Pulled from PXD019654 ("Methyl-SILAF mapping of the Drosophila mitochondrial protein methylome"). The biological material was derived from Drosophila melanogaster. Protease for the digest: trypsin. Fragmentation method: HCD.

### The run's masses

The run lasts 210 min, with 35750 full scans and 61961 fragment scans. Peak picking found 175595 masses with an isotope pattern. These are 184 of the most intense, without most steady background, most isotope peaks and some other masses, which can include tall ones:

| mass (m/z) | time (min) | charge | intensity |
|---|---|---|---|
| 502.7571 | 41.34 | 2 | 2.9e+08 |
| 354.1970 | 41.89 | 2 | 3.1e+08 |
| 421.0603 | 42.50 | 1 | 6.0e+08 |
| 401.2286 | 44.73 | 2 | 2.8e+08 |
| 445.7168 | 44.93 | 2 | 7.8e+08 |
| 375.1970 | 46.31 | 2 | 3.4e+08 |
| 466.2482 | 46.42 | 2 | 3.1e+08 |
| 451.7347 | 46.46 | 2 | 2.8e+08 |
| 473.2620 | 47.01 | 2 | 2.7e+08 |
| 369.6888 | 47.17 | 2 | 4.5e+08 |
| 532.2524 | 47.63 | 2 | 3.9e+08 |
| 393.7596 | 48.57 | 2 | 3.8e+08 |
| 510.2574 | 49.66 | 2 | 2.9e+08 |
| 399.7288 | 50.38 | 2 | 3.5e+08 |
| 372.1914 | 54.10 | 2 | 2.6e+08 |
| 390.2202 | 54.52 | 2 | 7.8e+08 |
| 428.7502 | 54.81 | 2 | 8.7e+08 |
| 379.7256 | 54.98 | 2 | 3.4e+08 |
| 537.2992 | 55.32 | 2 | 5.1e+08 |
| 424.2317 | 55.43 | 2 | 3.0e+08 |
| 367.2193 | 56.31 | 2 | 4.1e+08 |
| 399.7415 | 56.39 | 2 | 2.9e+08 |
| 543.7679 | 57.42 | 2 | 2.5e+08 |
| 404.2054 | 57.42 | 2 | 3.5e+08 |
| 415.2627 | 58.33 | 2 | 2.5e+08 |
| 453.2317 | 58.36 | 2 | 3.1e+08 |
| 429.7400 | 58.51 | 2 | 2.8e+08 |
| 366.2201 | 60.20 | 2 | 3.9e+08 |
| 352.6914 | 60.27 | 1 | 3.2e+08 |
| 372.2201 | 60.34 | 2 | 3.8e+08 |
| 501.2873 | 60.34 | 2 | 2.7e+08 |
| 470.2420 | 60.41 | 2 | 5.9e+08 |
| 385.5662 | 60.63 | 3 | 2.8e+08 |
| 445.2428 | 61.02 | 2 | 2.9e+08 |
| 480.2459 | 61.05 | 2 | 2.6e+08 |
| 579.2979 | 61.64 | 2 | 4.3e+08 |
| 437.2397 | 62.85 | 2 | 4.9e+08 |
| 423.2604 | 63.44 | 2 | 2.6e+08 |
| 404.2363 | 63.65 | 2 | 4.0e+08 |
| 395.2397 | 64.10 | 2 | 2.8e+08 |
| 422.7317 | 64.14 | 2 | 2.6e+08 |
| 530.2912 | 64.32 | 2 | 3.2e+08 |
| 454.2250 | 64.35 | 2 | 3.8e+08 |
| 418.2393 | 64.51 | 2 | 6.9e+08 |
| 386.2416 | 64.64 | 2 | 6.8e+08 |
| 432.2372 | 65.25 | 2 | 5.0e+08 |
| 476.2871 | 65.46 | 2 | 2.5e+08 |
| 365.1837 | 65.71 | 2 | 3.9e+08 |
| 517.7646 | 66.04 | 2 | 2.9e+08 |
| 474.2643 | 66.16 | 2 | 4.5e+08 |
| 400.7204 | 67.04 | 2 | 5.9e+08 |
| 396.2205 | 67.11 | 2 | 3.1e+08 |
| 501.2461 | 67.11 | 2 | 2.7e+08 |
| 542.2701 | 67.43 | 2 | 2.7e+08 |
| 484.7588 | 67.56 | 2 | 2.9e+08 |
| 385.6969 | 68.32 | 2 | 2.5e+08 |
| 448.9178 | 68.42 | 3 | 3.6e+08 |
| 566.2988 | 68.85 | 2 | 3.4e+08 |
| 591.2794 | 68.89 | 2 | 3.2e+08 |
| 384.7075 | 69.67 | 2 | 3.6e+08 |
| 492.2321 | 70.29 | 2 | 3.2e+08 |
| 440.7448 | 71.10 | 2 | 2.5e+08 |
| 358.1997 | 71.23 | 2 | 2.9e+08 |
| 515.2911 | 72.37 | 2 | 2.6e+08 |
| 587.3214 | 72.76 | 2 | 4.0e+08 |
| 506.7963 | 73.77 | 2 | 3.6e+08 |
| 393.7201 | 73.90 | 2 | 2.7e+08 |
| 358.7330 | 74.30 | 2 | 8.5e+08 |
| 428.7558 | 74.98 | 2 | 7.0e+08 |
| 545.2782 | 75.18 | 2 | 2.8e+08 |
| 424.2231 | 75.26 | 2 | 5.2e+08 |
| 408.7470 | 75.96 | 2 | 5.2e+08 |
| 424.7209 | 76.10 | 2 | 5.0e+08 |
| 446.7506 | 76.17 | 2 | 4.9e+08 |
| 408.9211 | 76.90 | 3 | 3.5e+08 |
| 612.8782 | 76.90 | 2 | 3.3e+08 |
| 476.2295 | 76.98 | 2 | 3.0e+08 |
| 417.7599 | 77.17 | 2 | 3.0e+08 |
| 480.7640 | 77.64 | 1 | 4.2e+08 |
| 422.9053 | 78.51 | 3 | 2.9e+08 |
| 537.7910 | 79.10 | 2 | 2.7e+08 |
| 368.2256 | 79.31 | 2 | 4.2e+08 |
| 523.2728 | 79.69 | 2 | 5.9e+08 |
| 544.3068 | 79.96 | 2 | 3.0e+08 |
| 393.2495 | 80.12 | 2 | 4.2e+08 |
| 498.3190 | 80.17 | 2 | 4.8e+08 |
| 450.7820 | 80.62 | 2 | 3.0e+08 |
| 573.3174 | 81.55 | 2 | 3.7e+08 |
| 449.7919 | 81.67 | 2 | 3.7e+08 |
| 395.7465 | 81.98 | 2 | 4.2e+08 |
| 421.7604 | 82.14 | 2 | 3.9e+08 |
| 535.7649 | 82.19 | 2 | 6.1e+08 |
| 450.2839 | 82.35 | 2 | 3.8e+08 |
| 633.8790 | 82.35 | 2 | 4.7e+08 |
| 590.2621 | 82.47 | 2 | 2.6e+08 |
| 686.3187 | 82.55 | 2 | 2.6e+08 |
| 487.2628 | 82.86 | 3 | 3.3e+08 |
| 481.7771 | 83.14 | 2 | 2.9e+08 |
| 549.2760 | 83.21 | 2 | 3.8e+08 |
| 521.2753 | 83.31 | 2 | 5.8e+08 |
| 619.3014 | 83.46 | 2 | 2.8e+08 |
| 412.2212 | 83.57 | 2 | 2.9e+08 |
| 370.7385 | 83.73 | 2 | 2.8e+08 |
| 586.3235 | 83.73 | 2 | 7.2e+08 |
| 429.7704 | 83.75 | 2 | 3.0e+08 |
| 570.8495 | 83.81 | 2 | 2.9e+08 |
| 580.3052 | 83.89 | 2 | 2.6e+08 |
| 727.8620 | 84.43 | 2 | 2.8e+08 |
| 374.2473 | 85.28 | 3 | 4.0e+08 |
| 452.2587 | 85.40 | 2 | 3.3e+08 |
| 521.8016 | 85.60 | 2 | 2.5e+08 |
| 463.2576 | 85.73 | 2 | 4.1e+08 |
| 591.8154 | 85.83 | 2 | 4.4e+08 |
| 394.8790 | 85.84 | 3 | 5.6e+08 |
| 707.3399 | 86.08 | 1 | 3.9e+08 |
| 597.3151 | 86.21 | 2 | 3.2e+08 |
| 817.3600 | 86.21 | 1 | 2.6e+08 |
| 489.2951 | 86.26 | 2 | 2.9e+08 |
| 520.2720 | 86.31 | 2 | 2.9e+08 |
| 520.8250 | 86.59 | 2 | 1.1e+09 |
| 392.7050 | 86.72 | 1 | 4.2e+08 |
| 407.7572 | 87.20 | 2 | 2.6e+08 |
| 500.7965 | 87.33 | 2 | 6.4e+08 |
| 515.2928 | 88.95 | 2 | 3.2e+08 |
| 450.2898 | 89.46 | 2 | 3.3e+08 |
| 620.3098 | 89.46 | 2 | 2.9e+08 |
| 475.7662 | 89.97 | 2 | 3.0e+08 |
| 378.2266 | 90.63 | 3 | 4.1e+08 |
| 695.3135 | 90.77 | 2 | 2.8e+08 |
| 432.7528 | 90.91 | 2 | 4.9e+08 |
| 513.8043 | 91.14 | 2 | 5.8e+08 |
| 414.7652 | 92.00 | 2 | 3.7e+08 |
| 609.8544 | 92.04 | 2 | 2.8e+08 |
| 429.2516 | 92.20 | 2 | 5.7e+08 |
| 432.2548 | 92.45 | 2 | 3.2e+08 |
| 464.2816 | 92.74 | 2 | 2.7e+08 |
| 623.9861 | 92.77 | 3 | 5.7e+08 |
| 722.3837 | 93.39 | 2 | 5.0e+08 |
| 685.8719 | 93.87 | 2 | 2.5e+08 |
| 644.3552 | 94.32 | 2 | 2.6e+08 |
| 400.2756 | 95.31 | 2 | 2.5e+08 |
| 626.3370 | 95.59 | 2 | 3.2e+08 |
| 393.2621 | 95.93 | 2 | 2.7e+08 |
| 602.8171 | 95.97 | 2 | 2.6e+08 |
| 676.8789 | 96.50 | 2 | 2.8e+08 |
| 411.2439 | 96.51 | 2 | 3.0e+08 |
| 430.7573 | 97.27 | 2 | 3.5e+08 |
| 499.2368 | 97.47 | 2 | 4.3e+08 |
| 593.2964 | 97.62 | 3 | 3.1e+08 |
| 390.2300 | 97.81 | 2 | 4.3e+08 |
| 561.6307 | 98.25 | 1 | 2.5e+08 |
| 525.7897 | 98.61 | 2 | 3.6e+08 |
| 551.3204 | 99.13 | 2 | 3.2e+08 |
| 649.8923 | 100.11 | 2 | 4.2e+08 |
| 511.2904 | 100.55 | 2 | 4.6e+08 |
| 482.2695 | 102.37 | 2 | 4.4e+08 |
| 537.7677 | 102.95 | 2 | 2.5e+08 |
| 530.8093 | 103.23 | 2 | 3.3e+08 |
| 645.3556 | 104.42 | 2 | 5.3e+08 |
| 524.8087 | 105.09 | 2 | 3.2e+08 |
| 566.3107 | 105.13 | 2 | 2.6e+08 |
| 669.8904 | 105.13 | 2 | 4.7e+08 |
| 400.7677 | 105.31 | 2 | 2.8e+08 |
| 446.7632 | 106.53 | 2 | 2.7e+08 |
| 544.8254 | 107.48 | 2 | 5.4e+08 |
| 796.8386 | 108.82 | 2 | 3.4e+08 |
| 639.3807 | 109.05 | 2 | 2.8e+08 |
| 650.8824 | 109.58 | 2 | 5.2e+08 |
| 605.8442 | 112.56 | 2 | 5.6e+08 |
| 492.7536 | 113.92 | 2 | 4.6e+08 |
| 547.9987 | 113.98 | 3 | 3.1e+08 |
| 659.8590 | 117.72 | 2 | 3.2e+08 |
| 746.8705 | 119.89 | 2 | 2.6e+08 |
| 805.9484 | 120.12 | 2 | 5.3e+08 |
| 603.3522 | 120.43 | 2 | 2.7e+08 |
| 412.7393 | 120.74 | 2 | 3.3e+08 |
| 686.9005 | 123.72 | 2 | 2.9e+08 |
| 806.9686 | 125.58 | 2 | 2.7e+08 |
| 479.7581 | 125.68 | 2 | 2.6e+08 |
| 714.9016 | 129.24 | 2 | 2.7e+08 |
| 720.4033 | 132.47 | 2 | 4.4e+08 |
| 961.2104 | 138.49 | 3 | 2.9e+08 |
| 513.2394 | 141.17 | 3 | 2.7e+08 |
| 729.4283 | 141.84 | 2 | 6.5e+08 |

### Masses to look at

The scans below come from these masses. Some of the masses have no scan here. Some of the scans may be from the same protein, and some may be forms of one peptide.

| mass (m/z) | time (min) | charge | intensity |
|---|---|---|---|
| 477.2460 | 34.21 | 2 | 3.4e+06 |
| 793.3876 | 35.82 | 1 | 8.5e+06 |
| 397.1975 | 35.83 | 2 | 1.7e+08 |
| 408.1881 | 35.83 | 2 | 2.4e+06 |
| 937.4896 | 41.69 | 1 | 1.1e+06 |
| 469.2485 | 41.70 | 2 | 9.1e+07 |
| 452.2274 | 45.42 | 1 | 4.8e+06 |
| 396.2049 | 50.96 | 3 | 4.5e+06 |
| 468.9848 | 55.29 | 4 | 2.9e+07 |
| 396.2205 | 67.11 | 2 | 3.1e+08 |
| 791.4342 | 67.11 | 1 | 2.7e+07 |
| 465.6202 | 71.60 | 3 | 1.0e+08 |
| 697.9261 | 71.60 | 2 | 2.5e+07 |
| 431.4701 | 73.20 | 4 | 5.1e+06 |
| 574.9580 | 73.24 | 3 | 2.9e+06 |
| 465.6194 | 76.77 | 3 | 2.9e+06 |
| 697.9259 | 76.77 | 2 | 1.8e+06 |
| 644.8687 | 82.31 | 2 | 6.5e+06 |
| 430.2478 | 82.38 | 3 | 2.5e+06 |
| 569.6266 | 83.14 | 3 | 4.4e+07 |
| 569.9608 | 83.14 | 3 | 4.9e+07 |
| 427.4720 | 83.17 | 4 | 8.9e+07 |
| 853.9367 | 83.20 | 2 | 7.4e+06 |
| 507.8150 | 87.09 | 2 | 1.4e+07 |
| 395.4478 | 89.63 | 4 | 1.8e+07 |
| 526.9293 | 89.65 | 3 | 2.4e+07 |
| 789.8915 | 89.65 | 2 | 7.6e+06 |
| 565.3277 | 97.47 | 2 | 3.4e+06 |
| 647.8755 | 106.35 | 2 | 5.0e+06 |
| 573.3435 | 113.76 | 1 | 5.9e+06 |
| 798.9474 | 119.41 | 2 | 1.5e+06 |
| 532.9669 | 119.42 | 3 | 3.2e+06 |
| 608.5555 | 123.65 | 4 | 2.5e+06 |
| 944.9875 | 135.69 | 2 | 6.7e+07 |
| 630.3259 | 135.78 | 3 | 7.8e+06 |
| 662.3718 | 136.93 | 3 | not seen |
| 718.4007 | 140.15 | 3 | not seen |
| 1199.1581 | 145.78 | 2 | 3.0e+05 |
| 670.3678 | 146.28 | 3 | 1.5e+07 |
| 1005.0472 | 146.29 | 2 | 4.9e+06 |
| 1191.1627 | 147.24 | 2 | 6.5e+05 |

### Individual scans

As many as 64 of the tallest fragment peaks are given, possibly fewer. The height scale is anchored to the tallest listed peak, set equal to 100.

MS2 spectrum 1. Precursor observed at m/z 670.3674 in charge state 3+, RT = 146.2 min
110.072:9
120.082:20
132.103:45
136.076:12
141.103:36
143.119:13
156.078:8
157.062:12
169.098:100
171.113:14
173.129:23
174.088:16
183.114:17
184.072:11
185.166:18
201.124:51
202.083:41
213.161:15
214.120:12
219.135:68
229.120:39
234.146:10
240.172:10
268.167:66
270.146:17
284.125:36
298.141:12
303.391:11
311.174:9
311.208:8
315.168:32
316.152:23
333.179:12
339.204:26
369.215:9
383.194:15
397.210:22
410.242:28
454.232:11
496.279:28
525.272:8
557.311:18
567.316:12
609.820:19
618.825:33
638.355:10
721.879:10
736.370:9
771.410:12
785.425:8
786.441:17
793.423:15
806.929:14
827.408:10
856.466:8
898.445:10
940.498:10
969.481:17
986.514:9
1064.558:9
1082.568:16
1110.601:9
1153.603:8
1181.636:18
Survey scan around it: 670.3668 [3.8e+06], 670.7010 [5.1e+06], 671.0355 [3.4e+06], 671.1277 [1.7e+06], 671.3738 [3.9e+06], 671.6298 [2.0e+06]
Putative peptide: IDPAVAAFVDIHNTLVNSL
Chance of being right: 99%
Annotated peaks: y1 at 132.103; y2 at 219.135; y3 at 333.179; b2 at 229.120; b4 at 397.210; b5 at 496.279; b6 at 567.316; b7 at 638.355; b8 at 785.425; y3-18 at 315.168; y3-17 at 316.152; a2 at 201.124; a4 at 369.215; int(PAV) at 268.167; int(DPA) at 284.125; int(PAVA) at 339.204; int(DPAV) at 383.194; int(PAVAA) at 410.242; int(PAVAAF) at 557.311; imm(H) at 110.072; imm(F) at 120.082

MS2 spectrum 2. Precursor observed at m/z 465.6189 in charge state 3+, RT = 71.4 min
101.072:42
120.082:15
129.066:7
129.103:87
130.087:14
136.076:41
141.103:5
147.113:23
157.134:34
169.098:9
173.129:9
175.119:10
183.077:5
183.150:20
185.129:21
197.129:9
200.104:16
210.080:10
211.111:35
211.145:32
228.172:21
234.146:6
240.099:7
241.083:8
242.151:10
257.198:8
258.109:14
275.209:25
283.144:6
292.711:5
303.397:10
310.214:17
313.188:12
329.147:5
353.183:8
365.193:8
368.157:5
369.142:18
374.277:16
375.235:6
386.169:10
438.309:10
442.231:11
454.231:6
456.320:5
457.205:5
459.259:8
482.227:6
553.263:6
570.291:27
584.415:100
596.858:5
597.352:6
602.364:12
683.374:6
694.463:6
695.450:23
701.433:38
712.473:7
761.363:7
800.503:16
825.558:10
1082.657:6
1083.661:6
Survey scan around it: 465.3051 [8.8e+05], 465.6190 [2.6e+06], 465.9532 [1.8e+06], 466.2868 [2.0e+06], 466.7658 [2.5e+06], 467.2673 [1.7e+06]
Putative peptide: LAQEQIQPLVKK
Chance of being right: 99%
Annotated peaks: y1 at 147.113; y2 at 275.209; y3 at 374.277; y5 at 584.415; y5^2 at 292.711; y6 at 712.473; y7 at 825.558; y9 at 1082.657; b2 at 185.129; b3 at 313.188; b4 at 442.231; b5 at 570.291; b6 at 683.374; y1-18 at 129.103; y1-17 at 130.087; y2-18 at 257.198; y6-17 at 695.450; y10-18^2 at 596.858; y10-17^2 at 597.352; b5-17 at 553.263; a2 at 157.134; int(PLV) at 310.214; int(AQE) at 329.147; int(QEQ-18) at 368.157; int(QEQ) at 386.169; int(PLVK) at 438.309; int(AQEQ) at 457.205; imm(Q) at 101.072; y9 13C at 1083.661

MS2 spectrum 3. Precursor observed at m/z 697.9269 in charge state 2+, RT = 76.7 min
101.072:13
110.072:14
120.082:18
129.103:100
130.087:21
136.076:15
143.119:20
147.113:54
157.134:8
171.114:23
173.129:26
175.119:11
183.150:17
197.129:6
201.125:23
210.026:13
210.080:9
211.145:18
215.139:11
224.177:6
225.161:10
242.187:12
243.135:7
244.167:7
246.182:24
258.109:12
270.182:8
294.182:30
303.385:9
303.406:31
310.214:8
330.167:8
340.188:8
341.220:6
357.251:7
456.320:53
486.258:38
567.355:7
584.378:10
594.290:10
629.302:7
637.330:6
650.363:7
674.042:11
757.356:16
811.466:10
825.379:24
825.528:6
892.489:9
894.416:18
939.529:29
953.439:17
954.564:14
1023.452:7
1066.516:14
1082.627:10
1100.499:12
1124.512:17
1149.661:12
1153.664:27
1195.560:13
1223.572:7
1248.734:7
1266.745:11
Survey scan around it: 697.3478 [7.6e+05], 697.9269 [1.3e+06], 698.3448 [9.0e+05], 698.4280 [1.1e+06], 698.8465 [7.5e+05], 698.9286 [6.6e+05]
Putative peptide: KLAQEQIQPLVK
Chance of being right: 99%
Annotated peaks: y1 at 147.113; y2 at 246.182; y4 at 456.320; y5 at 584.378; y7 at 825.528; y8 at 954.564; y9 at 1082.627; y10 at 1153.664; y11 at 1266.745; b2 at 242.187; b7 at 811.466; b8 at 939.529; b10 at 1149.661; b11 at 1248.734; y1-18 at 129.103; y1-17 at 130.087; y5-17 at 567.355; b2-18 at 224.177; b2-17 at 225.161; int(PLV) at 310.214; imm(Q) at 101.072

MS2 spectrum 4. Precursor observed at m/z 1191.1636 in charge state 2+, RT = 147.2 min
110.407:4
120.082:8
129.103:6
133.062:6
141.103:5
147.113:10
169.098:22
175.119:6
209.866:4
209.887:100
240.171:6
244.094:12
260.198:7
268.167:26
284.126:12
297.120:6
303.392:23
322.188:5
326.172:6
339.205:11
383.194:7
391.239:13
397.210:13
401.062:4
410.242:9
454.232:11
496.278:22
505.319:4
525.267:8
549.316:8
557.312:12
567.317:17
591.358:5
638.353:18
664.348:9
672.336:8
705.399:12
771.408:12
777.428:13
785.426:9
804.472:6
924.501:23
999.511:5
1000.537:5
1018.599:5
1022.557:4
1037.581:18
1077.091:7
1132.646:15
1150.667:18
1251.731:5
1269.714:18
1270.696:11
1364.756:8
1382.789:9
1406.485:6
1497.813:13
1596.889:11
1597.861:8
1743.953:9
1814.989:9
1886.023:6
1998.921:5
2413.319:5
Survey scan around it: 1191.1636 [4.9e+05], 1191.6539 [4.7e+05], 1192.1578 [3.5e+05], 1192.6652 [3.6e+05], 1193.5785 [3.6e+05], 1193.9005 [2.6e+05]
Compared with scan 1, this peptide measures about 372.23 Da heavier. The peaks in common include that scan's b4, b5, b6, b7 and b8. Shifted by that mass: that scan's y2 to 591.358 (y5 here), y3 to 705.399 (y6 here).
Putative peptide: IDPAVAAFVDIHNTLVNSLMIK
Chance of being right: 90%
Annotated peaks: y1 at 147.113; y2 at 260.198; y3 at 391.239; y5 at 591.358; y6 at 705.399; y7 at 804.472; y9 at 1018.599; y10 at 1132.646; y11 at 1269.714; y12 at 1382.789; y13 at 1497.813; y14 at 1596.889; y15 at 1743.953; y16 at 1814.989; y17 at 1886.023; y20^2 at 1077.091; b3 at 326.172; b4 at 397.210; b5 at 496.278; b6 at 567.317; b7 at 638.353; b8 at 785.426; b10 at 999.511; y1-18 at 129.103; int(PAV) at 268.167; int(DPA) at 284.126; int(PAVA) at 339.205; int(DPAV) at 383.194; int(PAVAA) at 410.242; int(PAVAAF) at 557.312; imm(F) at 120.082

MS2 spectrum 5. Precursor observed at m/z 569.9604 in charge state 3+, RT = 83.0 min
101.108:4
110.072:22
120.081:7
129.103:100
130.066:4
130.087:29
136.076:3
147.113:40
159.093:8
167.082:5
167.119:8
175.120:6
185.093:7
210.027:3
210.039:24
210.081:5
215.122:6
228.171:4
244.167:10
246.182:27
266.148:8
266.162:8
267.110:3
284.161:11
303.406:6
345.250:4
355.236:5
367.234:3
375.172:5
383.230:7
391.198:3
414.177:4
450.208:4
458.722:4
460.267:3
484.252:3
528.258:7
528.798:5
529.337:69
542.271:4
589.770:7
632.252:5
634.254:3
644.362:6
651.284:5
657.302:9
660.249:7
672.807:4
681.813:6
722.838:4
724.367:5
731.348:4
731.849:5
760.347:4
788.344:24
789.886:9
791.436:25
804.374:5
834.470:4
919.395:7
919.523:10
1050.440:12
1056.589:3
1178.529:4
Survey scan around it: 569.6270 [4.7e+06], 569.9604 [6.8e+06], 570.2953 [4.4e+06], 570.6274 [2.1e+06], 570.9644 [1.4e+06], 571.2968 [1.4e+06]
Putative peptide: KMDFEHKFDPSVVK as its M+1 isotope
Chance of being right: 99%
Annotated peaks: y1 at 147.113; y2 at 246.182; y3 at 345.250; y5 at 529.337; y6 at 644.362; y7 at 791.436; y8 at 919.523; y8^2 at 460.267; y9 at 1056.589; y9^2 at 528.798; y12^2 at 724.367; y13^2 at 789.886; b3 at 375.172; b5 at 651.284; b6 at 788.344; b7^2 at 458.722; b9 at 1178.529; b9^2 at 589.770; b11^2 at 681.813; b12^2 at 731.348; y1-18 at 129.103; y1-17 at 130.087; y2-18 at 228.171; b5-17 at 634.254; b7-17^2 at 450.208; b11-18^2 at 672.807; b12-17^2 at 722.838; a1 at 101.108; a6 at 760.347; int(PS-18) at 167.082; int(PS) at 185.093; int(HK) at 266.162; int(EH) at 267.110; int(PSV) at 284.161; int(PSVV) at 383.230; int(KFD) at 391.198; int(FEH) at 414.177; int(HKFD) at 528.258; int(FEHK) at 542.271; imm(H) at 110.072; imm(F) at 120.081; b12^2 13C at 731.849

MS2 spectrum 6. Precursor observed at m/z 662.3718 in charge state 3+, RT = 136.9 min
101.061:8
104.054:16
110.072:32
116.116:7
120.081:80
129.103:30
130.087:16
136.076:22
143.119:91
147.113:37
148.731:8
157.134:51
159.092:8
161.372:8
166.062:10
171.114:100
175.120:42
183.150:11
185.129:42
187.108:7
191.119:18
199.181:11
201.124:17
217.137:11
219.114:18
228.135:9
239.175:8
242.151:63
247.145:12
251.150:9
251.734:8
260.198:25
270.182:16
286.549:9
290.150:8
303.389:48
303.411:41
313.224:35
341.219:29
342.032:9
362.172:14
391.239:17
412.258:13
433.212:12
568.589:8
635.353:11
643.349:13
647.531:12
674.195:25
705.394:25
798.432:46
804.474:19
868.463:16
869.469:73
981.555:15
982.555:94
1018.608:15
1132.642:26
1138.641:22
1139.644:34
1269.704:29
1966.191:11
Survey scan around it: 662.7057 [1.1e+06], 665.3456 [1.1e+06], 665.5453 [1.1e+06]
Compared with scan 4, this peptide measures about 396.22 Da lighter. Recurring here: scan 4's y1, y2, y3, y6, y7, y9, y10 and y11.
Putative peptide: VAAFVDIHNTLVNSLMIK
Chance of being right: 99%
Annotated peaks: y1 at 147.113; y2 at 260.198; y3 at 391.239; y6 at 705.394; y7 at 804.474; y9 at 1018.608; y10 at 1132.642; y11 at 1269.704; y11^2 at 635.353; b2 at 171.114; b3 at 242.151; y1-18 at 129.103; y1-17 at 130.087; a2 at 143.119; int(AAF) at 290.150; int(FVD) at 362.172; int(AFVD) at 433.212; imm(M) at 104.054; imm(H) at 110.072; imm(F) at 120.081

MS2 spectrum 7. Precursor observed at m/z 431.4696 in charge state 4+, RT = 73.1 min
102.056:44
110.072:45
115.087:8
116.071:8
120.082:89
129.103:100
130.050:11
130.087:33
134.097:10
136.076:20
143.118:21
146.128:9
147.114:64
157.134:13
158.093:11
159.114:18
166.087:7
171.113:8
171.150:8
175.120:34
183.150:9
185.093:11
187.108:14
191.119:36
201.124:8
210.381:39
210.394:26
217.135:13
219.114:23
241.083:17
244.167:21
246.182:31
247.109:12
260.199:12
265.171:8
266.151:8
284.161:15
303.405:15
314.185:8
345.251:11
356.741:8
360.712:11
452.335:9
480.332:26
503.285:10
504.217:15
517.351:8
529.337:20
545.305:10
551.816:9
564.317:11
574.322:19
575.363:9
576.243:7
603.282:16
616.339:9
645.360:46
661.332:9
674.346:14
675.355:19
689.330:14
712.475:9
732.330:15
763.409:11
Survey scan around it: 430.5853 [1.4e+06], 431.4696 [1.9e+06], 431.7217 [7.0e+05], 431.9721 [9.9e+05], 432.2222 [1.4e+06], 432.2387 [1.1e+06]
Putative peptide: KM[Oxidation]DFEHKFDPSVVK
Chance of being right: 90%
Annotated peaks: y1 at 147.114; y2 at 246.182; y3 at 345.251; y5 at 529.337; y5^2 at 265.171; y1-18 at 129.103; y1-17 at 130.087; b5-64 at 603.282; int(PSV-18) at 266.151; int(PSV) at 284.161; imm(E) at 102.056; imm(H) at 110.072; imm(F) at 120.082

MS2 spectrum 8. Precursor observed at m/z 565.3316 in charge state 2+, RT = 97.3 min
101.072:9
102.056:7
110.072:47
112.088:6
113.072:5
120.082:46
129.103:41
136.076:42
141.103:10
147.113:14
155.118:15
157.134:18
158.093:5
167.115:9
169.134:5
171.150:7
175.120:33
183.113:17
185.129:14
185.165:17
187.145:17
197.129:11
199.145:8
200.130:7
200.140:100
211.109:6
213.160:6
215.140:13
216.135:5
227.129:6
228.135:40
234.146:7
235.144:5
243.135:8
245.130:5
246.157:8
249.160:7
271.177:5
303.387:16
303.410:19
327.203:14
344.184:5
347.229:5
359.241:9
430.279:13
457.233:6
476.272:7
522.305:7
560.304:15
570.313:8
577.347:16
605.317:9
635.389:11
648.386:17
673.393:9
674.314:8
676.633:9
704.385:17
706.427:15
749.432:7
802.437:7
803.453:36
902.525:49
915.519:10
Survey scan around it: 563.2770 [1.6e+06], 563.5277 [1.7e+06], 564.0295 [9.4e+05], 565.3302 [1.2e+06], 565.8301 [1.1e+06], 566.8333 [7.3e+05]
Putative peptide: NIVVVEELSK
Chance of being right: 99%
Annotated peaks: y1 at 147.113; y2 at 234.146; y3 at 347.229; y4 at 476.272; y5 at 605.317; y6 at 704.385; y7 at 803.453; y8 at 902.525; b2 at 228.135; b3 at 327.203; y1-18 at 129.103; y2-18 at 216.135; y6-17^2 at 344.184; b2-17 at 211.109; a2 at 200.140; int(VVEE) at 457.233; imm(E) at 102.056

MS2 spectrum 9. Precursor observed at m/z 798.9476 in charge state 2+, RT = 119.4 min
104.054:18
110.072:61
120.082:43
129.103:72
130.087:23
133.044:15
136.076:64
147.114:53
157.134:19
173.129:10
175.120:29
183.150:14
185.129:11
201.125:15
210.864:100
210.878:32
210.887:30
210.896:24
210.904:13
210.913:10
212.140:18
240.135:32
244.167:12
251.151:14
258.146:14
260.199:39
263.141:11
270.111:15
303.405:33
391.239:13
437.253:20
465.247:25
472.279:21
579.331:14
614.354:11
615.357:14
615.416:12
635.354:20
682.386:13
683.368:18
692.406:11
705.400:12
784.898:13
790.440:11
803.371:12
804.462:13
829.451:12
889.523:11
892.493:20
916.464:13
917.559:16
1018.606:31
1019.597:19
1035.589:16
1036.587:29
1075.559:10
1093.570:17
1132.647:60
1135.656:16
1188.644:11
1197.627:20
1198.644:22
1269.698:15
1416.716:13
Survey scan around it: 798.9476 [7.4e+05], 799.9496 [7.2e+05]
Relative to scan 6, the neutral mass is about 388.21 Da lighter. Recurring here: that scan's y2, y3, y6, y7, y9, y10, y11 and y11^2.
Putative peptide: VDIHNTLVNSLMIK
Chance of being right: 99%
Annotated peaks: y1 at 147.114; y2 at 260.199; y3 at 391.239; y6 at 705.400; y7 at 804.462; y8 at 917.559; y9 at 1018.606; y10 at 1132.647; y11 at 1269.698; y11^2 at 635.354; b4 at 465.247; b8 at 892.493; b10 at 1093.570; y1-18 at 129.103; y1-17 at 130.087; b10-18 at 1075.559; b11-18 at 1188.644; a4 at 437.253; p-17^2 at 790.440; imm(M) at 104.054; imm(H) at 110.072

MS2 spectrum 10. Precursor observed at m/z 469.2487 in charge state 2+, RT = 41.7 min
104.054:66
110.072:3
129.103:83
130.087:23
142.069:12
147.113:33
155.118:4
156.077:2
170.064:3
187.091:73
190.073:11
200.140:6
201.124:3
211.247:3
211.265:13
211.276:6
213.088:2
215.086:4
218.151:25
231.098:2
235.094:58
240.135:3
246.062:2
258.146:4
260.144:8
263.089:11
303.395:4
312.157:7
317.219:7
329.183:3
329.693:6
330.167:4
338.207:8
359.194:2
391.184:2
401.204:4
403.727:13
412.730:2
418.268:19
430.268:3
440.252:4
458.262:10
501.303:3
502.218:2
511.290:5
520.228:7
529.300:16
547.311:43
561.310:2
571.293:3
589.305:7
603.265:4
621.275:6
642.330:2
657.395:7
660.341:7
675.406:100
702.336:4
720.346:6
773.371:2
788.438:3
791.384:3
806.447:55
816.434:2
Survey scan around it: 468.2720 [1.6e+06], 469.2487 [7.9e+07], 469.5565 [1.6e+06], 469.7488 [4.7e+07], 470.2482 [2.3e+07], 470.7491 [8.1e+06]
Putative peptide: MMKETVAK
Chance of being right: 99%
Annotated peaks: y1 at 147.113; y2 at 218.151; y3 at 317.219; y4 at 418.268; y5 at 547.311; y6 at 675.406; y6^2 at 338.207; y7 at 806.447; y7^2 at 403.727; b2 at 263.089; b3 at 391.184; b4 at 520.228; b5 at 621.275; b6 at 720.346; b7 at 791.384; y1-18 at 129.103; y1-17 at 130.087; y2-18 at 200.140; y2-17 at 201.124; y5-18 at 529.300; y6-18 at 657.395; y6-17^2 at 329.693; y7-18 at 788.438; b4-18 at 502.218; b5-18 at 603.265; b6-18 at 702.336; b7-18 at 773.371; a2 at 235.094; int(ET-18) at 213.088; int(ET) at 231.098; int(KE-18) at 240.135; int(KE) at 258.146; int(MK) at 260.144; int(ETV-18) at 312.157; int(ETV) at 330.167; int(KET) at 359.194; int(ETVA) at 401.204; int(KETV) at 458.262; imm(M) at 104.054

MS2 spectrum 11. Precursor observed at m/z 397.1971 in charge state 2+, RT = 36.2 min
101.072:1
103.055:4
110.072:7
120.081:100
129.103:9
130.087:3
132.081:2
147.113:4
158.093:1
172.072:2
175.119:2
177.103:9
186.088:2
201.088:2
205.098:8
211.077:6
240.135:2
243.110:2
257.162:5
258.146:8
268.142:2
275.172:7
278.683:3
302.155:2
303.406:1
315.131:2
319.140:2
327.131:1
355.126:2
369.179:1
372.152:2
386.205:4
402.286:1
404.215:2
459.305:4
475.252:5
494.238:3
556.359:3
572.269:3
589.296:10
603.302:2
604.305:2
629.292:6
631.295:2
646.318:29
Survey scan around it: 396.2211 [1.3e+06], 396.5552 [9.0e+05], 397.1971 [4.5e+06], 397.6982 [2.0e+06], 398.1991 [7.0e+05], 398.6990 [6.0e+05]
Putative peptide: FGNAEQK
Chance of being right: 99%
Annotated peaks: y1 at 147.113; y2 at 275.172; y3 at 404.215; y4 at 475.252; y5 at 589.296; y6 at 646.318; b2 at 205.098; b3 at 319.140; y1-18 at 129.103; y1-17 at 130.087; y2-18 at 257.162; y2-17 at 258.146; y3-18 at 386.205; y5-17 at 572.269; y6-17 at 629.292; a2 at 177.103; int(NA-28) at 158.093; int(GN) at 172.072; int(NA) at 186.088; int(AE) at 201.088; int(GNA) at 243.110; int(NAE) at 315.131; int(GNAE) at 372.152; imm(Q) at 101.072; imm(F) at 120.081

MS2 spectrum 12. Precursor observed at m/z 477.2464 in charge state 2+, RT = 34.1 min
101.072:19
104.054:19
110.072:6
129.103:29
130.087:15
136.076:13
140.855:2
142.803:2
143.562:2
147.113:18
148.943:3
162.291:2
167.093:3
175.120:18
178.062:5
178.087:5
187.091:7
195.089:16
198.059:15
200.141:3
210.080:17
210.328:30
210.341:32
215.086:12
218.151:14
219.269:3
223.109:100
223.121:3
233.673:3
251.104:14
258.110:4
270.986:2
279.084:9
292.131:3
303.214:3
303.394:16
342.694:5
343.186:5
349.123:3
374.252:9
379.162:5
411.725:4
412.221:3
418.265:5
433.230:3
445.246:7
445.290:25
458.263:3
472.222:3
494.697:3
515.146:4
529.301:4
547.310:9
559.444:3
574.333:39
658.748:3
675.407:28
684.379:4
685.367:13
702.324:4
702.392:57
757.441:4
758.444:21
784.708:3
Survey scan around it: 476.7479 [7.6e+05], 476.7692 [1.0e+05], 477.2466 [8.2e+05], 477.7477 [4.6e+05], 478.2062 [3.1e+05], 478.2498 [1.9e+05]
Compared with scan 10, the neutral mass is about 16.00 Da heavier. Recurring here: that scan's y1, y2, y4, y5 and y6. Moved by the same mass, divided by the ion's charge: scan 10's b2 to 279.084, y7^2 to 411.725.
Putative peptide: MM[Oxidation]KETVAK
Chance of being right: 85%
Other possibilities: M[Oxidation]MKETVAK (confidence 15%)
These differ only in where the modification sits.
Annotated peaks, assuming the first: y1 at 147.113; y2 at 218.151; y4 at 418.265; y5 at 547.310; y6 at 675.407; y7^2 at 411.725; b2 at 279.084; y1-18 at 129.103; y1-17 at 130.087; y2-18 at 200.141; y5-18 at 529.301; y7-64 at 758.444; b2-64 at 215.086; b4-64 at 472.222; p-64^2 at 445.246; imm(M) at 104.054

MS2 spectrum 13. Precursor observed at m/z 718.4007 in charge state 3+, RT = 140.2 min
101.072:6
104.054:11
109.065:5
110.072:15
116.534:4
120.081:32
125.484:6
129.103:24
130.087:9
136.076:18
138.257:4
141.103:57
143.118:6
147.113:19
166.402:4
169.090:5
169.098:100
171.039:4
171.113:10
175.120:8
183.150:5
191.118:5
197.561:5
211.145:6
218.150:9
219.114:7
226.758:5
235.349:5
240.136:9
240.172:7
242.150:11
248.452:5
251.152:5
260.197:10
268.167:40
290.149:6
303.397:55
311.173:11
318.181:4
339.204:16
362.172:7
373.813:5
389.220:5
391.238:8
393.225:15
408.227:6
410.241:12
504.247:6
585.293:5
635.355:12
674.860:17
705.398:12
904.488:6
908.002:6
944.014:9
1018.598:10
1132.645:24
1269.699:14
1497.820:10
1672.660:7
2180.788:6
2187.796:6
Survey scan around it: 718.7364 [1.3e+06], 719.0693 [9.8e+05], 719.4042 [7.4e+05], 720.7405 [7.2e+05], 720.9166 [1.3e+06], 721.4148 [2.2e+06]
Compared with scan 6, the neutral mass is about 168.09 Da heavier. Recurring here: scan 6's y1, y2, y3, y6, y9, y10, y11 and y11^2. Moved by the same mass: that scan's b2 to 339.204 (b4 here), b3 to 410.241 (b5 here).
Putative peptide: PAVAAFVDIHNTLVNSLMIK
Chance of being right: 99%
Annotated peaks: y1 at 147.113; y2 at 260.197; y3 at 391.238; y6 at 705.398; y9 at 1018.598; y10 at 1132.645; y11 at 1269.699; y11^2 at 635.355; y13 at 1497.820; y16^2 at 908.002; b2 at 169.098; b3 at 268.167; b4 at 339.204; b5 at 410.241; y1-18 at 129.103; y1-17 at 130.087; a2 at 141.103; a3 at 240.172; int(AV-28) at 143.118; int(AV) at 171.113; int(AF-28) at 191.118; int(AF) at 219.114; int(AVA) at 242.150; int(IH) at 251.152; int(AAF) at 290.149; int(AFV) at 318.181; int(FVD) at 362.172; int(VAAF) at 389.220; imm(M) at 104.054; imm(H) at 110.072; imm(F) at 120.081

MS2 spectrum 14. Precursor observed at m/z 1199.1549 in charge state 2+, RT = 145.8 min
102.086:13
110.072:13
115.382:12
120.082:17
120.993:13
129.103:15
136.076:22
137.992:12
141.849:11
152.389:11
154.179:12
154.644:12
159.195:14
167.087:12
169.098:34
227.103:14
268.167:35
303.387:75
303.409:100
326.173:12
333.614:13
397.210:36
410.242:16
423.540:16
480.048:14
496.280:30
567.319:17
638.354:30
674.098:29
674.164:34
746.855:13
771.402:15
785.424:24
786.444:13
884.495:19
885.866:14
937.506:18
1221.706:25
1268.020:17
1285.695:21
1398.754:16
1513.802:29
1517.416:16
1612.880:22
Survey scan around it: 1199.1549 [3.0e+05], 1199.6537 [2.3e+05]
Relative to scan 4, this peptide measures about 15.98 Da heavier. Shared peaks include scan 4's b3, b4, b5, b6, b7 and b8. Shifted by that mass: that scan's y11 to 1285.695, y13 to 1513.802, y14 to 1612.880.
Putative peptide: IDPAVAAFVDIHNTLVNSLM[Oxidation]IK
Chance of being right: 90%
Annotated peaks: y11 at 1285.695; y13 at 1513.802; y14 at 1612.880; b3 at 326.173; b4 at 397.210; b5 at 496.280; b6 at 567.319; b7 at 638.354; b8 at 785.424; b9 at 884.495; y1-18 at 129.103; y11-64 at 1221.706; int(PAV) at 268.167; int(PAVAA) at 410.242; imm(H) at 110.072; imm(F) at 120.082

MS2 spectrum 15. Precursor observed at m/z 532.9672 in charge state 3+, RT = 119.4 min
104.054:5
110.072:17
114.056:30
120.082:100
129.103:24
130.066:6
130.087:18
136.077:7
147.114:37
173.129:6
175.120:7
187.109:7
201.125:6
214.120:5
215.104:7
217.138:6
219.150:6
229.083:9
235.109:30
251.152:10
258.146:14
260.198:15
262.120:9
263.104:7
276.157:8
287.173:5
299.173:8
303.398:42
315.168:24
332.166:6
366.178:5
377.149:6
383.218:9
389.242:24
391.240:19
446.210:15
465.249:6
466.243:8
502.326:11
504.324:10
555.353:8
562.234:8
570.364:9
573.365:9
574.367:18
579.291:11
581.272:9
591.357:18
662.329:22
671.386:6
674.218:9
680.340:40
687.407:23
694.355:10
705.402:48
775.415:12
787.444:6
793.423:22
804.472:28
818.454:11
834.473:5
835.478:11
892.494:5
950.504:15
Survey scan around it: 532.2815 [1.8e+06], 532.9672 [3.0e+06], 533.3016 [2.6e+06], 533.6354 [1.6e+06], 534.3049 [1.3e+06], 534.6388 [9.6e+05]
Same neutral mass as scan 9, at another charge and at about the same time. Recurring here: scan 9's b4, b8, y1, y2, y3, y6 and y7.
Putative peptide: VDIHNTLVNSLMIK
Chance of being right: 99%
Annotated peaks: y1 at 147.114; y2 at 260.198; y3 at 391.240; y4 at 504.324; y5 at 591.357; y6 at 705.402; y7 at 804.472; b2 at 215.104; b4 at 465.249; b5 at 579.291; b6 at 680.340; b7 at 793.423; b8 at 892.494; y1-18 at 129.103; y1-17 at 130.087; y5-18^2 at 287.173; y7-17 at 787.444; b6-18 at 662.329; b7-18 at 775.415; a2 at 187.109; int(NSL) at 315.168; int(SLM) at 332.166; int(DIH) at 366.178; int(NSLM) at 446.210; int(IHNT) at 466.243; imm(M) at 104.054; imm(H) at 110.072

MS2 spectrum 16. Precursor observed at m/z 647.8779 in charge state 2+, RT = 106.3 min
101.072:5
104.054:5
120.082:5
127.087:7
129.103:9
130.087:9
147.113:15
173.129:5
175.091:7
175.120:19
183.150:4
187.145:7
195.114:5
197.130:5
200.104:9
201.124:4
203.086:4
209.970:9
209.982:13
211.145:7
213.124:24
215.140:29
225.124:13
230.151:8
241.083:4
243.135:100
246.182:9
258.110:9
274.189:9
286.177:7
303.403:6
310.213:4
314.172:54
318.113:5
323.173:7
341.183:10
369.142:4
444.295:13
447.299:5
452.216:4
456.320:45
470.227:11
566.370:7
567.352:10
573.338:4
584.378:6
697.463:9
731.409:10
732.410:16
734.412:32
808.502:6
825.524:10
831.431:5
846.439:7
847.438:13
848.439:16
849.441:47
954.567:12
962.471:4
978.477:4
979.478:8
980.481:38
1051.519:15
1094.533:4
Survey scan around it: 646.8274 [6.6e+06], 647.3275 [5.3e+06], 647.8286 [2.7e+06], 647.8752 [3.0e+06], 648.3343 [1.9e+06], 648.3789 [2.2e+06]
Compared with scan 3, the neutral mass is about 100.10 Da lighter. The peaks in common include scan 3's y1, y2, y4, y5, y7 and y8.
Putative peptide: [Formyl]-LAQEQIQPLVK
Chance of being right: 80%
Other possibilities: anything else (confidence 20%)
Annotated peaks: y1 at 147.113; y2 at 246.182; y4 at 456.320; y5 at 584.378; y6 at 697.463; y7 at 825.524; y8 at 954.567; b2 at 213.124; b3 at 341.183; b4 at 470.227; y1-18 at 129.103; y1-17 at 130.087; y5-17 at 567.352; y7-17 at 808.502; b2-18 at 195.114; b3-18 at 323.173; b4-18 at 452.216; int(PLV) at 310.213; imm(Q) at 101.072

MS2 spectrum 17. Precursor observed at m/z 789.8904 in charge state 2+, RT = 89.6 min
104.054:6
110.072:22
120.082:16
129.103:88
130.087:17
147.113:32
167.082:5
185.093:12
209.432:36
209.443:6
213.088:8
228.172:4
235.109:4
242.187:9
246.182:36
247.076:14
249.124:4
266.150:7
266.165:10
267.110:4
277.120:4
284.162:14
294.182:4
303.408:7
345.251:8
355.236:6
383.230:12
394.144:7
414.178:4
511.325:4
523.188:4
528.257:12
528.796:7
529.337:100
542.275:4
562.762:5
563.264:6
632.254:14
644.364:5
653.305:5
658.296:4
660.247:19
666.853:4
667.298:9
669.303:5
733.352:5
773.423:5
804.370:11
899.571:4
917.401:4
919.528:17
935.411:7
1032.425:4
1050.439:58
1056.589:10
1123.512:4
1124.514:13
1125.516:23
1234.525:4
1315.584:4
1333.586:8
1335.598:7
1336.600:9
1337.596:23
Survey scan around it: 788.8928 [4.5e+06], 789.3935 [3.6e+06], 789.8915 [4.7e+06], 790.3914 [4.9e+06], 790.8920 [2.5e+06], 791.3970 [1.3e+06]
Compared with scan 7, the neutral mass is about 144.08 Da lighter. The peaks in common include that scan's y1, y2, y3 and y5.
Putative peptide: MDFEHKFDPSVVK
Chance of being right: 99%
Annotated peaks: y1 at 147.113; y2 at 246.182; y3 at 345.251; y5 at 529.337; y6 at 644.364; y8 at 919.528; y9 at 1056.589; y9^2 at 528.796; y11^2 at 666.853; b2 at 247.076; b3 at 394.144; b4 at 523.188; b5 at 660.247; b7 at 935.411; b8 at 1050.439; b10 at 1234.525; b11 at 1333.586; b11^2 at 667.298; y1-18 at 129.103; y1-17 at 130.087; y2-18 at 228.172; y5-18 at 511.325; y7-18 at 773.423; b7-18 at 917.401; b8-18 at 1032.425; b11-18 at 1315.584; b11-18^2 at 658.296; a5 at 632.254; int(PS-18) at 167.082; int(PS) at 185.093; int(DP) at 213.088; int(FE-28) at 249.124; int(PSV-18) at 266.150; int(EH) at 267.110; int(FE) at 277.120; int(PSV) at 284.162; int(PSVV) at 383.230; int(FEH) at 414.178; int(HKFD) at 528.257; int(FEHK) at 542.275; imm(M) at 104.054; imm(H) at 110.072; imm(F) at 120.082

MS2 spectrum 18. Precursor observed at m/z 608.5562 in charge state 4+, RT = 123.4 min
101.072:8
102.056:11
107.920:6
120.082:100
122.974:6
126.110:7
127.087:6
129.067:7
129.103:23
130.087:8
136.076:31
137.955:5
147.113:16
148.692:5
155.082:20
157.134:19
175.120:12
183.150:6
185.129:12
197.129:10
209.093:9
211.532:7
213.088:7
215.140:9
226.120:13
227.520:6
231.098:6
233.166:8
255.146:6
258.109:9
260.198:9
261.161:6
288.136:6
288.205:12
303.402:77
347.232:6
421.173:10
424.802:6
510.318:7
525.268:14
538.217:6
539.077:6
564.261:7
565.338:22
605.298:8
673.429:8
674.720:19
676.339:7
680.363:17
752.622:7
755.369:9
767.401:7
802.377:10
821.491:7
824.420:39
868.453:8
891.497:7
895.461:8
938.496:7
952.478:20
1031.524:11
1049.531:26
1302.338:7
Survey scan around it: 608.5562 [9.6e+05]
Putative peptide: LAQEYAGSFALTEPGAGSDAFSLK as its M+1 isotope
Chance of being right: 99%
Annotated peaks: y1 at 147.113; y2 at 260.198; y3 at 347.232; y5 at 565.338; y6 at 680.363; y7 at 767.401; y8 at 824.420; y9 at 895.461; y10 at 952.478; y11 at 1049.531; y11^2 at 525.268; b2 at 185.129; b5 at 605.298; b6 at 676.339; y1-18 at 129.103; y1-17 at 130.087; y11-18 at 1031.524; b8-18 at 802.377; a2 at 157.134; int(PG-28) at 127.087; int(AG) at 129.067; int(PG) at 155.082; int(LT-18) at 197.129; int(TE-18) at 213.088; int(LT) at 215.140; int(PGA) at 226.120; int(TE) at 231.098; int(QE) at 258.109; int(QEY) at 421.173; imm(Q) at 101.072; imm(E) at 102.056; imm(F) at 120.082; imm(Y) at 136.076

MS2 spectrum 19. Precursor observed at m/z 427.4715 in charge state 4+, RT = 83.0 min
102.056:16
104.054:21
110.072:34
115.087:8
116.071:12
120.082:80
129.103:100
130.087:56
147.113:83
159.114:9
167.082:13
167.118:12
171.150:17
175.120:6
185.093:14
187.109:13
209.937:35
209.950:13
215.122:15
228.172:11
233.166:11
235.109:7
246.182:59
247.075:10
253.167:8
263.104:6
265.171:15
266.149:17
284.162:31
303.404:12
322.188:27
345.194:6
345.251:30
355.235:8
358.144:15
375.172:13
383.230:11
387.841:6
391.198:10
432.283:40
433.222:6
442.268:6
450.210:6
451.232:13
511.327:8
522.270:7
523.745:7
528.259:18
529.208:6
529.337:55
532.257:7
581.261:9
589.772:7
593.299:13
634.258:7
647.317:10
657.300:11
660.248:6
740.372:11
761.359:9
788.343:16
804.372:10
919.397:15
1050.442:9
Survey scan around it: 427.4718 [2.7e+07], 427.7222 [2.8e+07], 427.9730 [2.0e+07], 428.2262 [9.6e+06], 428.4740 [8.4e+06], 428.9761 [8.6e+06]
Compared with scan 7, the neutral mass is about 15.99 Da lighter. Shared peaks include scan 7's y1, y2, y3, y5 and y5^2.
Putative peptide: KMDFEHKFDPSVVK
Chance of being right: 99%
Annotated peaks: y1 at 147.113; y2 at 246.182; y3 at 345.251; y4 at 432.283; y5 at 529.337; y5^2 at 265.171; b3 at 375.172; b6 at 788.343; b8^2 at 532.257; b9^2 at 589.772; y1-18 at 129.103; y1-17 at 130.087; y2-18 at 228.172; y5-18 at 511.327; b3-17 at 358.144; b5-17 at 634.258; b7-17^2 at 450.210; b8-17^2 at 523.745; b9-17^2 at 581.261; int(SV-28) at 159.114; int(PS-18) at 167.082; int(PS) at 185.093; int(SV) at 187.109; int(DF-28) at 235.109; int(MD) at 247.075; int(DF) at 263.104; int(PSV-18) at 266.149; int(PSV) at 284.162; int(PSVV) at 383.230; int(KFD) at 391.198; int(HKFD) at 528.259; int(DFEH) at 529.208; imm(E) at 102.056; imm(M) at 104.054; imm(H) at 110.072; imm(F) at 120.082

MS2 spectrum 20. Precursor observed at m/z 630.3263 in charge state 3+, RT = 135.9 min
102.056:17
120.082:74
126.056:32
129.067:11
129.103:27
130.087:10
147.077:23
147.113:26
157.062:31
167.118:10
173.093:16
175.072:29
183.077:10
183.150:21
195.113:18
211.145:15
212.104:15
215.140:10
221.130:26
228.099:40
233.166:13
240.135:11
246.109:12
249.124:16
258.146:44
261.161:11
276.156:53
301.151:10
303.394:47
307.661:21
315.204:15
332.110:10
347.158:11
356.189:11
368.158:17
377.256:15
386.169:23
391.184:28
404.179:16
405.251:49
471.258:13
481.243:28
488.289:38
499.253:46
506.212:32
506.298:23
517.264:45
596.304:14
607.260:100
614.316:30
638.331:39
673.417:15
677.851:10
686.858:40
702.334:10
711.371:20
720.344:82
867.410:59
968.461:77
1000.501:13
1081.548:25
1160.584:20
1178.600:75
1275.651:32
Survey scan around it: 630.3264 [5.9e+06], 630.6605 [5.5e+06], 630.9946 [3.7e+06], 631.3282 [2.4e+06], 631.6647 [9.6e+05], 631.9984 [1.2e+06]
Putative peptide: SSATGLPPPLTFLTDDEK
Chance of being right: 99%
Annotated peaks: y1 at 147.113; y2 at 276.156; y3 at 391.184; y4 at 506.212; y5 at 607.260; y6 at 720.344; y7 at 867.410; y8 at 968.461; y9 at 1081.548; y10 at 1178.600; y11 at 1275.651; y11^2 at 638.331; y12^2 at 686.858; b2 at 175.072; b3 at 246.109; b4 at 347.158; b5 at 404.179; b6 at 517.264; b7 at 614.316; b8 at 711.371; y1-18 at 129.103; y1-17 at 130.087; y2-18 at 258.146; y6-18 at 702.334; y10-18 at 1160.584; y12-18^2 at 677.851; b2-18 at 157.062; b3-18 at 228.099; b5-18 at 386.169; b6-18 at 499.253; b7-18 at 596.304; a2 at 147.077; int(PP-28) at 167.118; int(AT) at 173.093; int(LP-28) at 183.150; int(PP) at 195.113; int(LP) at 211.145; int(LT) at 215.140; int(TF-28) at 221.130; int(FL-28) at 233.166; int(TF) at 249.124; int(FL) at 261.161; int(TDD) at 332.110; int(LPPP) at 405.251; int(PPPLT) at 506.298; imm(E) at 102.056; imm(F) at 120.082

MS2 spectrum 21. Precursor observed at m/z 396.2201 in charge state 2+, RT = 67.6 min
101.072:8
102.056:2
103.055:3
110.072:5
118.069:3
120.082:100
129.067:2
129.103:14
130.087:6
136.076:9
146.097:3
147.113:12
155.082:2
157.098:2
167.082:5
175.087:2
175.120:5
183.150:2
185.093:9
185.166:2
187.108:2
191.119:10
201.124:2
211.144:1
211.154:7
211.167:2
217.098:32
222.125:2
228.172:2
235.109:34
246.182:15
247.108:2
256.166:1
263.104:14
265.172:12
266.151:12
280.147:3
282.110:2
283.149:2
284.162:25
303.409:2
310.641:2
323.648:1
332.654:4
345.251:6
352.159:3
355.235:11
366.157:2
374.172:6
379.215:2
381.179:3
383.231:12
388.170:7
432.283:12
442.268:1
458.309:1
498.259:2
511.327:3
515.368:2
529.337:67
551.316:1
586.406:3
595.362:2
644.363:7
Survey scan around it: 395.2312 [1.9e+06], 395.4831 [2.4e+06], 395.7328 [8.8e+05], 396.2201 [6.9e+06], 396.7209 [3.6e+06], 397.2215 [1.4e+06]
Against scan 17, the neutral mass is about 787.34 Da lighter. Recurring here: scan 17's y1, y2, y3, y5 and y6. Moved by the same mass: scan 17's b8 to 263.104 (b2 here).
Putative peptide: FDPSVVK
Chance of being right: 99%
Annotated peaks: y1 at 147.113; y2 at 246.182; y3 at 345.251; y4 at 432.283; y5 at 529.337; y5^2 at 265.172; y6 at 644.363; b2 at 263.104; y1-18 at 129.103; y1-17 at 130.087; y2-18 at 228.172; y5-18 at 511.327; y5-18^2 at 256.166; a2 at 235.109; int(PS-28) at 157.098; int(PS-18) at 167.082; int(PS) at 185.093; int(SV) at 187.108; int(PSV-18) at 266.151; int(PSV) at 284.162; int(PSVV) at 383.231; imm(F) at 120.082

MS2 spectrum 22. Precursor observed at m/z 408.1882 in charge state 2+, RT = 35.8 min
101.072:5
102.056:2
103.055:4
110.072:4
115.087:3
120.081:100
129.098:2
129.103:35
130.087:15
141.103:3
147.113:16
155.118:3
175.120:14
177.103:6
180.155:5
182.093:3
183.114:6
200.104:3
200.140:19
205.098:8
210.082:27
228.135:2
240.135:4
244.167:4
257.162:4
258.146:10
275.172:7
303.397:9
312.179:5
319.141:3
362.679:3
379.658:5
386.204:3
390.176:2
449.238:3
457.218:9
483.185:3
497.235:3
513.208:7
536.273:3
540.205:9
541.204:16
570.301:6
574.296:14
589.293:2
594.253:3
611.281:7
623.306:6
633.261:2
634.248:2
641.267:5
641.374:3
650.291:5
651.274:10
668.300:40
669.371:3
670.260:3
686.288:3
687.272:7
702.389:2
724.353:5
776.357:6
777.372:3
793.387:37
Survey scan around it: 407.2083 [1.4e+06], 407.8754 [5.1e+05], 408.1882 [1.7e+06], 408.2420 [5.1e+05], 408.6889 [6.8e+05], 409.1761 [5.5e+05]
Against scan 11, this peptide measures about 21.98 Da heavier. Recurring here: that scan's b2, b3, y1 and y2. Moved by the same mass: scan 11's y4 to 497.235, y5 to 611.281, y6 to 668.300.
Putative peptide: FGNAEQK + a sodium ion in place of a proton (+21.982 Da) (site open)
Chance of being right: 90%
Annotated peaks: y1 at 147.113; y2 at 275.172; y4 at 497.235; y5 at 611.281; y6 at 668.300; b2 at 205.098; b3 at 319.141; b4 at 390.176; b5 at 541.204; y1-18 at 129.103; y1-17 at 130.087; y2-18 at 257.162; y2-17 at 258.146; y5-17 at 594.253; y6-18 at 650.291; y6-17 at 651.274; a2 at 177.103; a5 at 513.208; imm(Q) at 101.072; imm(F) at 120.081

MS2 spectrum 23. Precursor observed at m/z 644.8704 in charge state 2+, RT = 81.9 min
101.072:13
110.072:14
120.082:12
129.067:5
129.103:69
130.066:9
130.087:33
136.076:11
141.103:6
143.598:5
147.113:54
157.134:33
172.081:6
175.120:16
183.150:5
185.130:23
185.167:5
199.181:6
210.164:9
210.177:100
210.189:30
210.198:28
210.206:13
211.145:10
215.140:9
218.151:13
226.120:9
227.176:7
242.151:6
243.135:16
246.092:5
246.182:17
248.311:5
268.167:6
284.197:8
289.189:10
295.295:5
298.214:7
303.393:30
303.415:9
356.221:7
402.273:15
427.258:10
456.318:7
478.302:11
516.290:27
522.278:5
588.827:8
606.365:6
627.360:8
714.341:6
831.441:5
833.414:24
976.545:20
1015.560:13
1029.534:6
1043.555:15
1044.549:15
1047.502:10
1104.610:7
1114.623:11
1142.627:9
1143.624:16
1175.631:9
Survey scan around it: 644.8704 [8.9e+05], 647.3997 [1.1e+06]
Compared with scan 2, this peptide measures about 106.11 Da lighter. The peaks in common include that scan's b2 and y1. Shifted by that mass: scan 2's y9 to 976.545 (y8 here).
Putative peptide: LAQEQIQPLVK, carrying a sodium ion in place of a proton (+21.982 Da) at an undetermined site
Chance of being right: 90%
Annotated peaks: y1 at 147.113; y2 at 246.182; y4 at 456.318; y8 at 976.545; y9 at 1104.610; y10 at 1175.631; b2 at 185.130; b7 at 833.414; b9 at 1043.555; b10 at 1142.627; y1-18 at 129.103; y1-17 at 130.087; a2 at 157.134; a9 at 1015.560; a10 at 1114.623; imm(Q) at 101.072

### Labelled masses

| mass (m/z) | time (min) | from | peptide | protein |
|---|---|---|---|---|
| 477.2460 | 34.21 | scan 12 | MM[Oxidation]KETVAK (site uncertain) | Short/branched chain specific acyl-CoA dehydrogenase, mitochondrial (Q9VVU1) |
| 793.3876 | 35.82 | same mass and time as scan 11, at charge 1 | FGNAEQK | Short/branched chain specific acyl-CoA dehydrogenase, mitochondrial (Q9VVU1) |
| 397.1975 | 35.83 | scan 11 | FGNAEQK | Short/branched chain specific acyl-CoA dehydrogenase, mitochondrial (Q9VVU1) |
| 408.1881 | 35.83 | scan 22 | FGNAEQK with a sodium ion in place of a proton (+21.982 Da) (unlocalised) | Short/branched chain specific acyl-CoA dehydrogenase, mitochondrial (Q9VVU1) |
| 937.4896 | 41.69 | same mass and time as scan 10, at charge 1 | MMKETVAK | Short/branched chain specific acyl-CoA dehydrogenase, mitochondrial (Q9VVU1) |
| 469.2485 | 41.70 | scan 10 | MMKETVAK | Short/branched chain specific acyl-CoA dehydrogenase, mitochondrial (Q9VVU1) |
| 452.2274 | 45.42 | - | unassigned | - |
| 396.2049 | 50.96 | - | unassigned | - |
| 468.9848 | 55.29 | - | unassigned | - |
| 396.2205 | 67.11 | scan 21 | FDPSVVK | Short/branched chain specific acyl-CoA dehydrogenase, mitochondrial (Q9VVU1) |
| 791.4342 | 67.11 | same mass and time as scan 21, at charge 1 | FDPSVVK | Short/branched chain specific acyl-CoA dehydrogenase, mitochondrial (Q9VVU1) |
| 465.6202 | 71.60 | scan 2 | LAQEQIQPLVKK | Short/branched chain specific acyl-CoA dehydrogenase, mitochondrial (Q9VVU1) |
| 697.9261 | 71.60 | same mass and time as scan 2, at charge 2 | LAQEQIQPLVKK | Short/branched chain specific acyl-CoA dehydrogenase, mitochondrial (Q9VVU1) |
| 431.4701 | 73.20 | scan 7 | KM[Oxidation]DFEHKFDPSVVK | Short/branched chain specific acyl-CoA dehydrogenase, mitochondrial (Q9VVU1) |
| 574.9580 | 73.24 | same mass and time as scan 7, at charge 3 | KM[Oxidation]DFEHKFDPSVVK | Short/branched chain specific acyl-CoA dehydrogenase, mitochondrial (Q9VVU1) |
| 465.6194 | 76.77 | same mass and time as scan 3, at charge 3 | KLAQEQIQPLVK | Short/branched chain specific acyl-CoA dehydrogenase, mitochondrial (Q9VVU1) |
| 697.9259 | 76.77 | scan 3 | KLAQEQIQPLVK | Short/branched chain specific acyl-CoA dehydrogenase, mitochondrial (Q9VVU1) |
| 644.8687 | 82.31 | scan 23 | LAQEQIQPLVK, carrying a sodium ion in place of a proton (+21.982 Da) at an undetermined site | Short/branched chain specific acyl-CoA dehydrogenase, mitochondrial (Q9VVU1) |
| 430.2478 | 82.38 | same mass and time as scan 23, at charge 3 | LAQEQIQPLVK with a sodium ion in place of a proton (+21.982 Da) (unlocalised) | Short/branched chain specific acyl-CoA dehydrogenase, mitochondrial (Q9VVU1) |
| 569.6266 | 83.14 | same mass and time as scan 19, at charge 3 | KMDFEHKFDPSVVK | Short/branched chain specific acyl-CoA dehydrogenase, mitochondrial (Q9VVU1) |
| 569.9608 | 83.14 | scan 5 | KMDFEHKFDPSVVK as its M+1 isotope | Short/branched chain specific acyl-CoA dehydrogenase, mitochondrial (Q9VVU1) |
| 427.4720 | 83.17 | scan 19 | KMDFEHKFDPSVVK | Short/branched chain specific acyl-CoA dehydrogenase, mitochondrial (Q9VVU1) |
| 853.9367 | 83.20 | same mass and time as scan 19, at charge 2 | KMDFEHKFDPSVVK | Short/branched chain specific acyl-CoA dehydrogenase, mitochondrial (Q9VVU1) |
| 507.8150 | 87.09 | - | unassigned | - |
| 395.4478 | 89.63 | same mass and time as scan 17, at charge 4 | MDFEHKFDPSVVK | Short/branched chain specific acyl-CoA dehydrogenase, mitochondrial (Q9VVU1) |
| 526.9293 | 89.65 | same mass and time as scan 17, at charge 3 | MDFEHKFDPSVVK | Short/branched chain specific acyl-CoA dehydrogenase, mitochondrial (Q9VVU1) |
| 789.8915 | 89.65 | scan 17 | MDFEHKFDPSVVK | Short/branched chain specific acyl-CoA dehydrogenase, mitochondrial (Q9VVU1) |
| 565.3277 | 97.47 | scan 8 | NIVVVEELSK | Short/branched chain specific acyl-CoA dehydrogenase, mitochondrial (Q9VVU1) |
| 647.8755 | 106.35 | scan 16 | [Formyl]-LAQEQIQPLVK (uncertain) | Short/branched chain specific acyl-CoA dehydrogenase, mitochondrial (Q9VVU1), if the peptide is right |
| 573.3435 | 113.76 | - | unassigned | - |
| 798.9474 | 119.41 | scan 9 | VDIHNTLVNSLMIK | Short/branched chain specific acyl-CoA dehydrogenase, mitochondrial (Q9VVU1) |
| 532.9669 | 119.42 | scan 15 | VDIHNTLVNSLMIK | Short/branched chain specific acyl-CoA dehydrogenase, mitochondrial (Q9VVU1) |
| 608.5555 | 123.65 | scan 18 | LAQEYAGSFALTEPGAGSDAFSLK as its M+1 isotope | Short/branched chain specific acyl-CoA dehydrogenase, mitochondrial (Q9VVU1) |
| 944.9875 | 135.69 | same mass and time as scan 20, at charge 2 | SSATGLPPPLTFLTDDEK | Short/branched chain specific acyl-CoA dehydrogenase, mitochondrial (Q9VVU1) |
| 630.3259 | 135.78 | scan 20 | SSATGLPPPLTFLTDDEK | Short/branched chain specific acyl-CoA dehydrogenase, mitochondrial (Q9VVU1) |
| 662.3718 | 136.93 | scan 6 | VAAFVDIHNTLVNSLMIK | Short/branched chain specific acyl-CoA dehydrogenase, mitochondrial (Q9VVU1) |
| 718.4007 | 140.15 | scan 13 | PAVAAFVDIHNTLVNSLMIK | Short/branched chain specific acyl-CoA dehydrogenase, mitochondrial (Q9VVU1) |
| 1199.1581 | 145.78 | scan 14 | IDPAVAAFVDIHNTLVNSLM[Oxidation]IK | Short/branched chain specific acyl-CoA dehydrogenase, mitochondrial (Q9VVU1) |
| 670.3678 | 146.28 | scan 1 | IDPAVAAFVDIHNTLVNSL | Short/branched chain specific acyl-CoA dehydrogenase, mitochondrial (Q9VVU1) |
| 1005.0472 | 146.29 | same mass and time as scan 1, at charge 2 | IDPAVAAFVDIHNTLVNSL | Short/branched chain specific acyl-CoA dehydrogenase, mitochondrial (Q9VVU1) |
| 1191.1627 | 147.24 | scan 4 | IDPAVAAFVDIHNTLVNSLMIK | Short/branched chain specific acyl-CoA dehydrogenase, mitochondrial (Q9VVU1) |

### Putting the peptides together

- Scans 1, 2, 3, 4, 5, 6, 7, 8, 9, 10, 11, 12, 13, 14, 15, 17, 18, 19, 20, 21, 22 and 23: 16 peptides of Short/branched chain specific acyl-CoA dehydrogenase, mitochondrial (GH07925p, Q9VVU1). These scans cover residues 25-75, 101-139 and 146-169 of its 414 residues. Scan 16 may belong here too.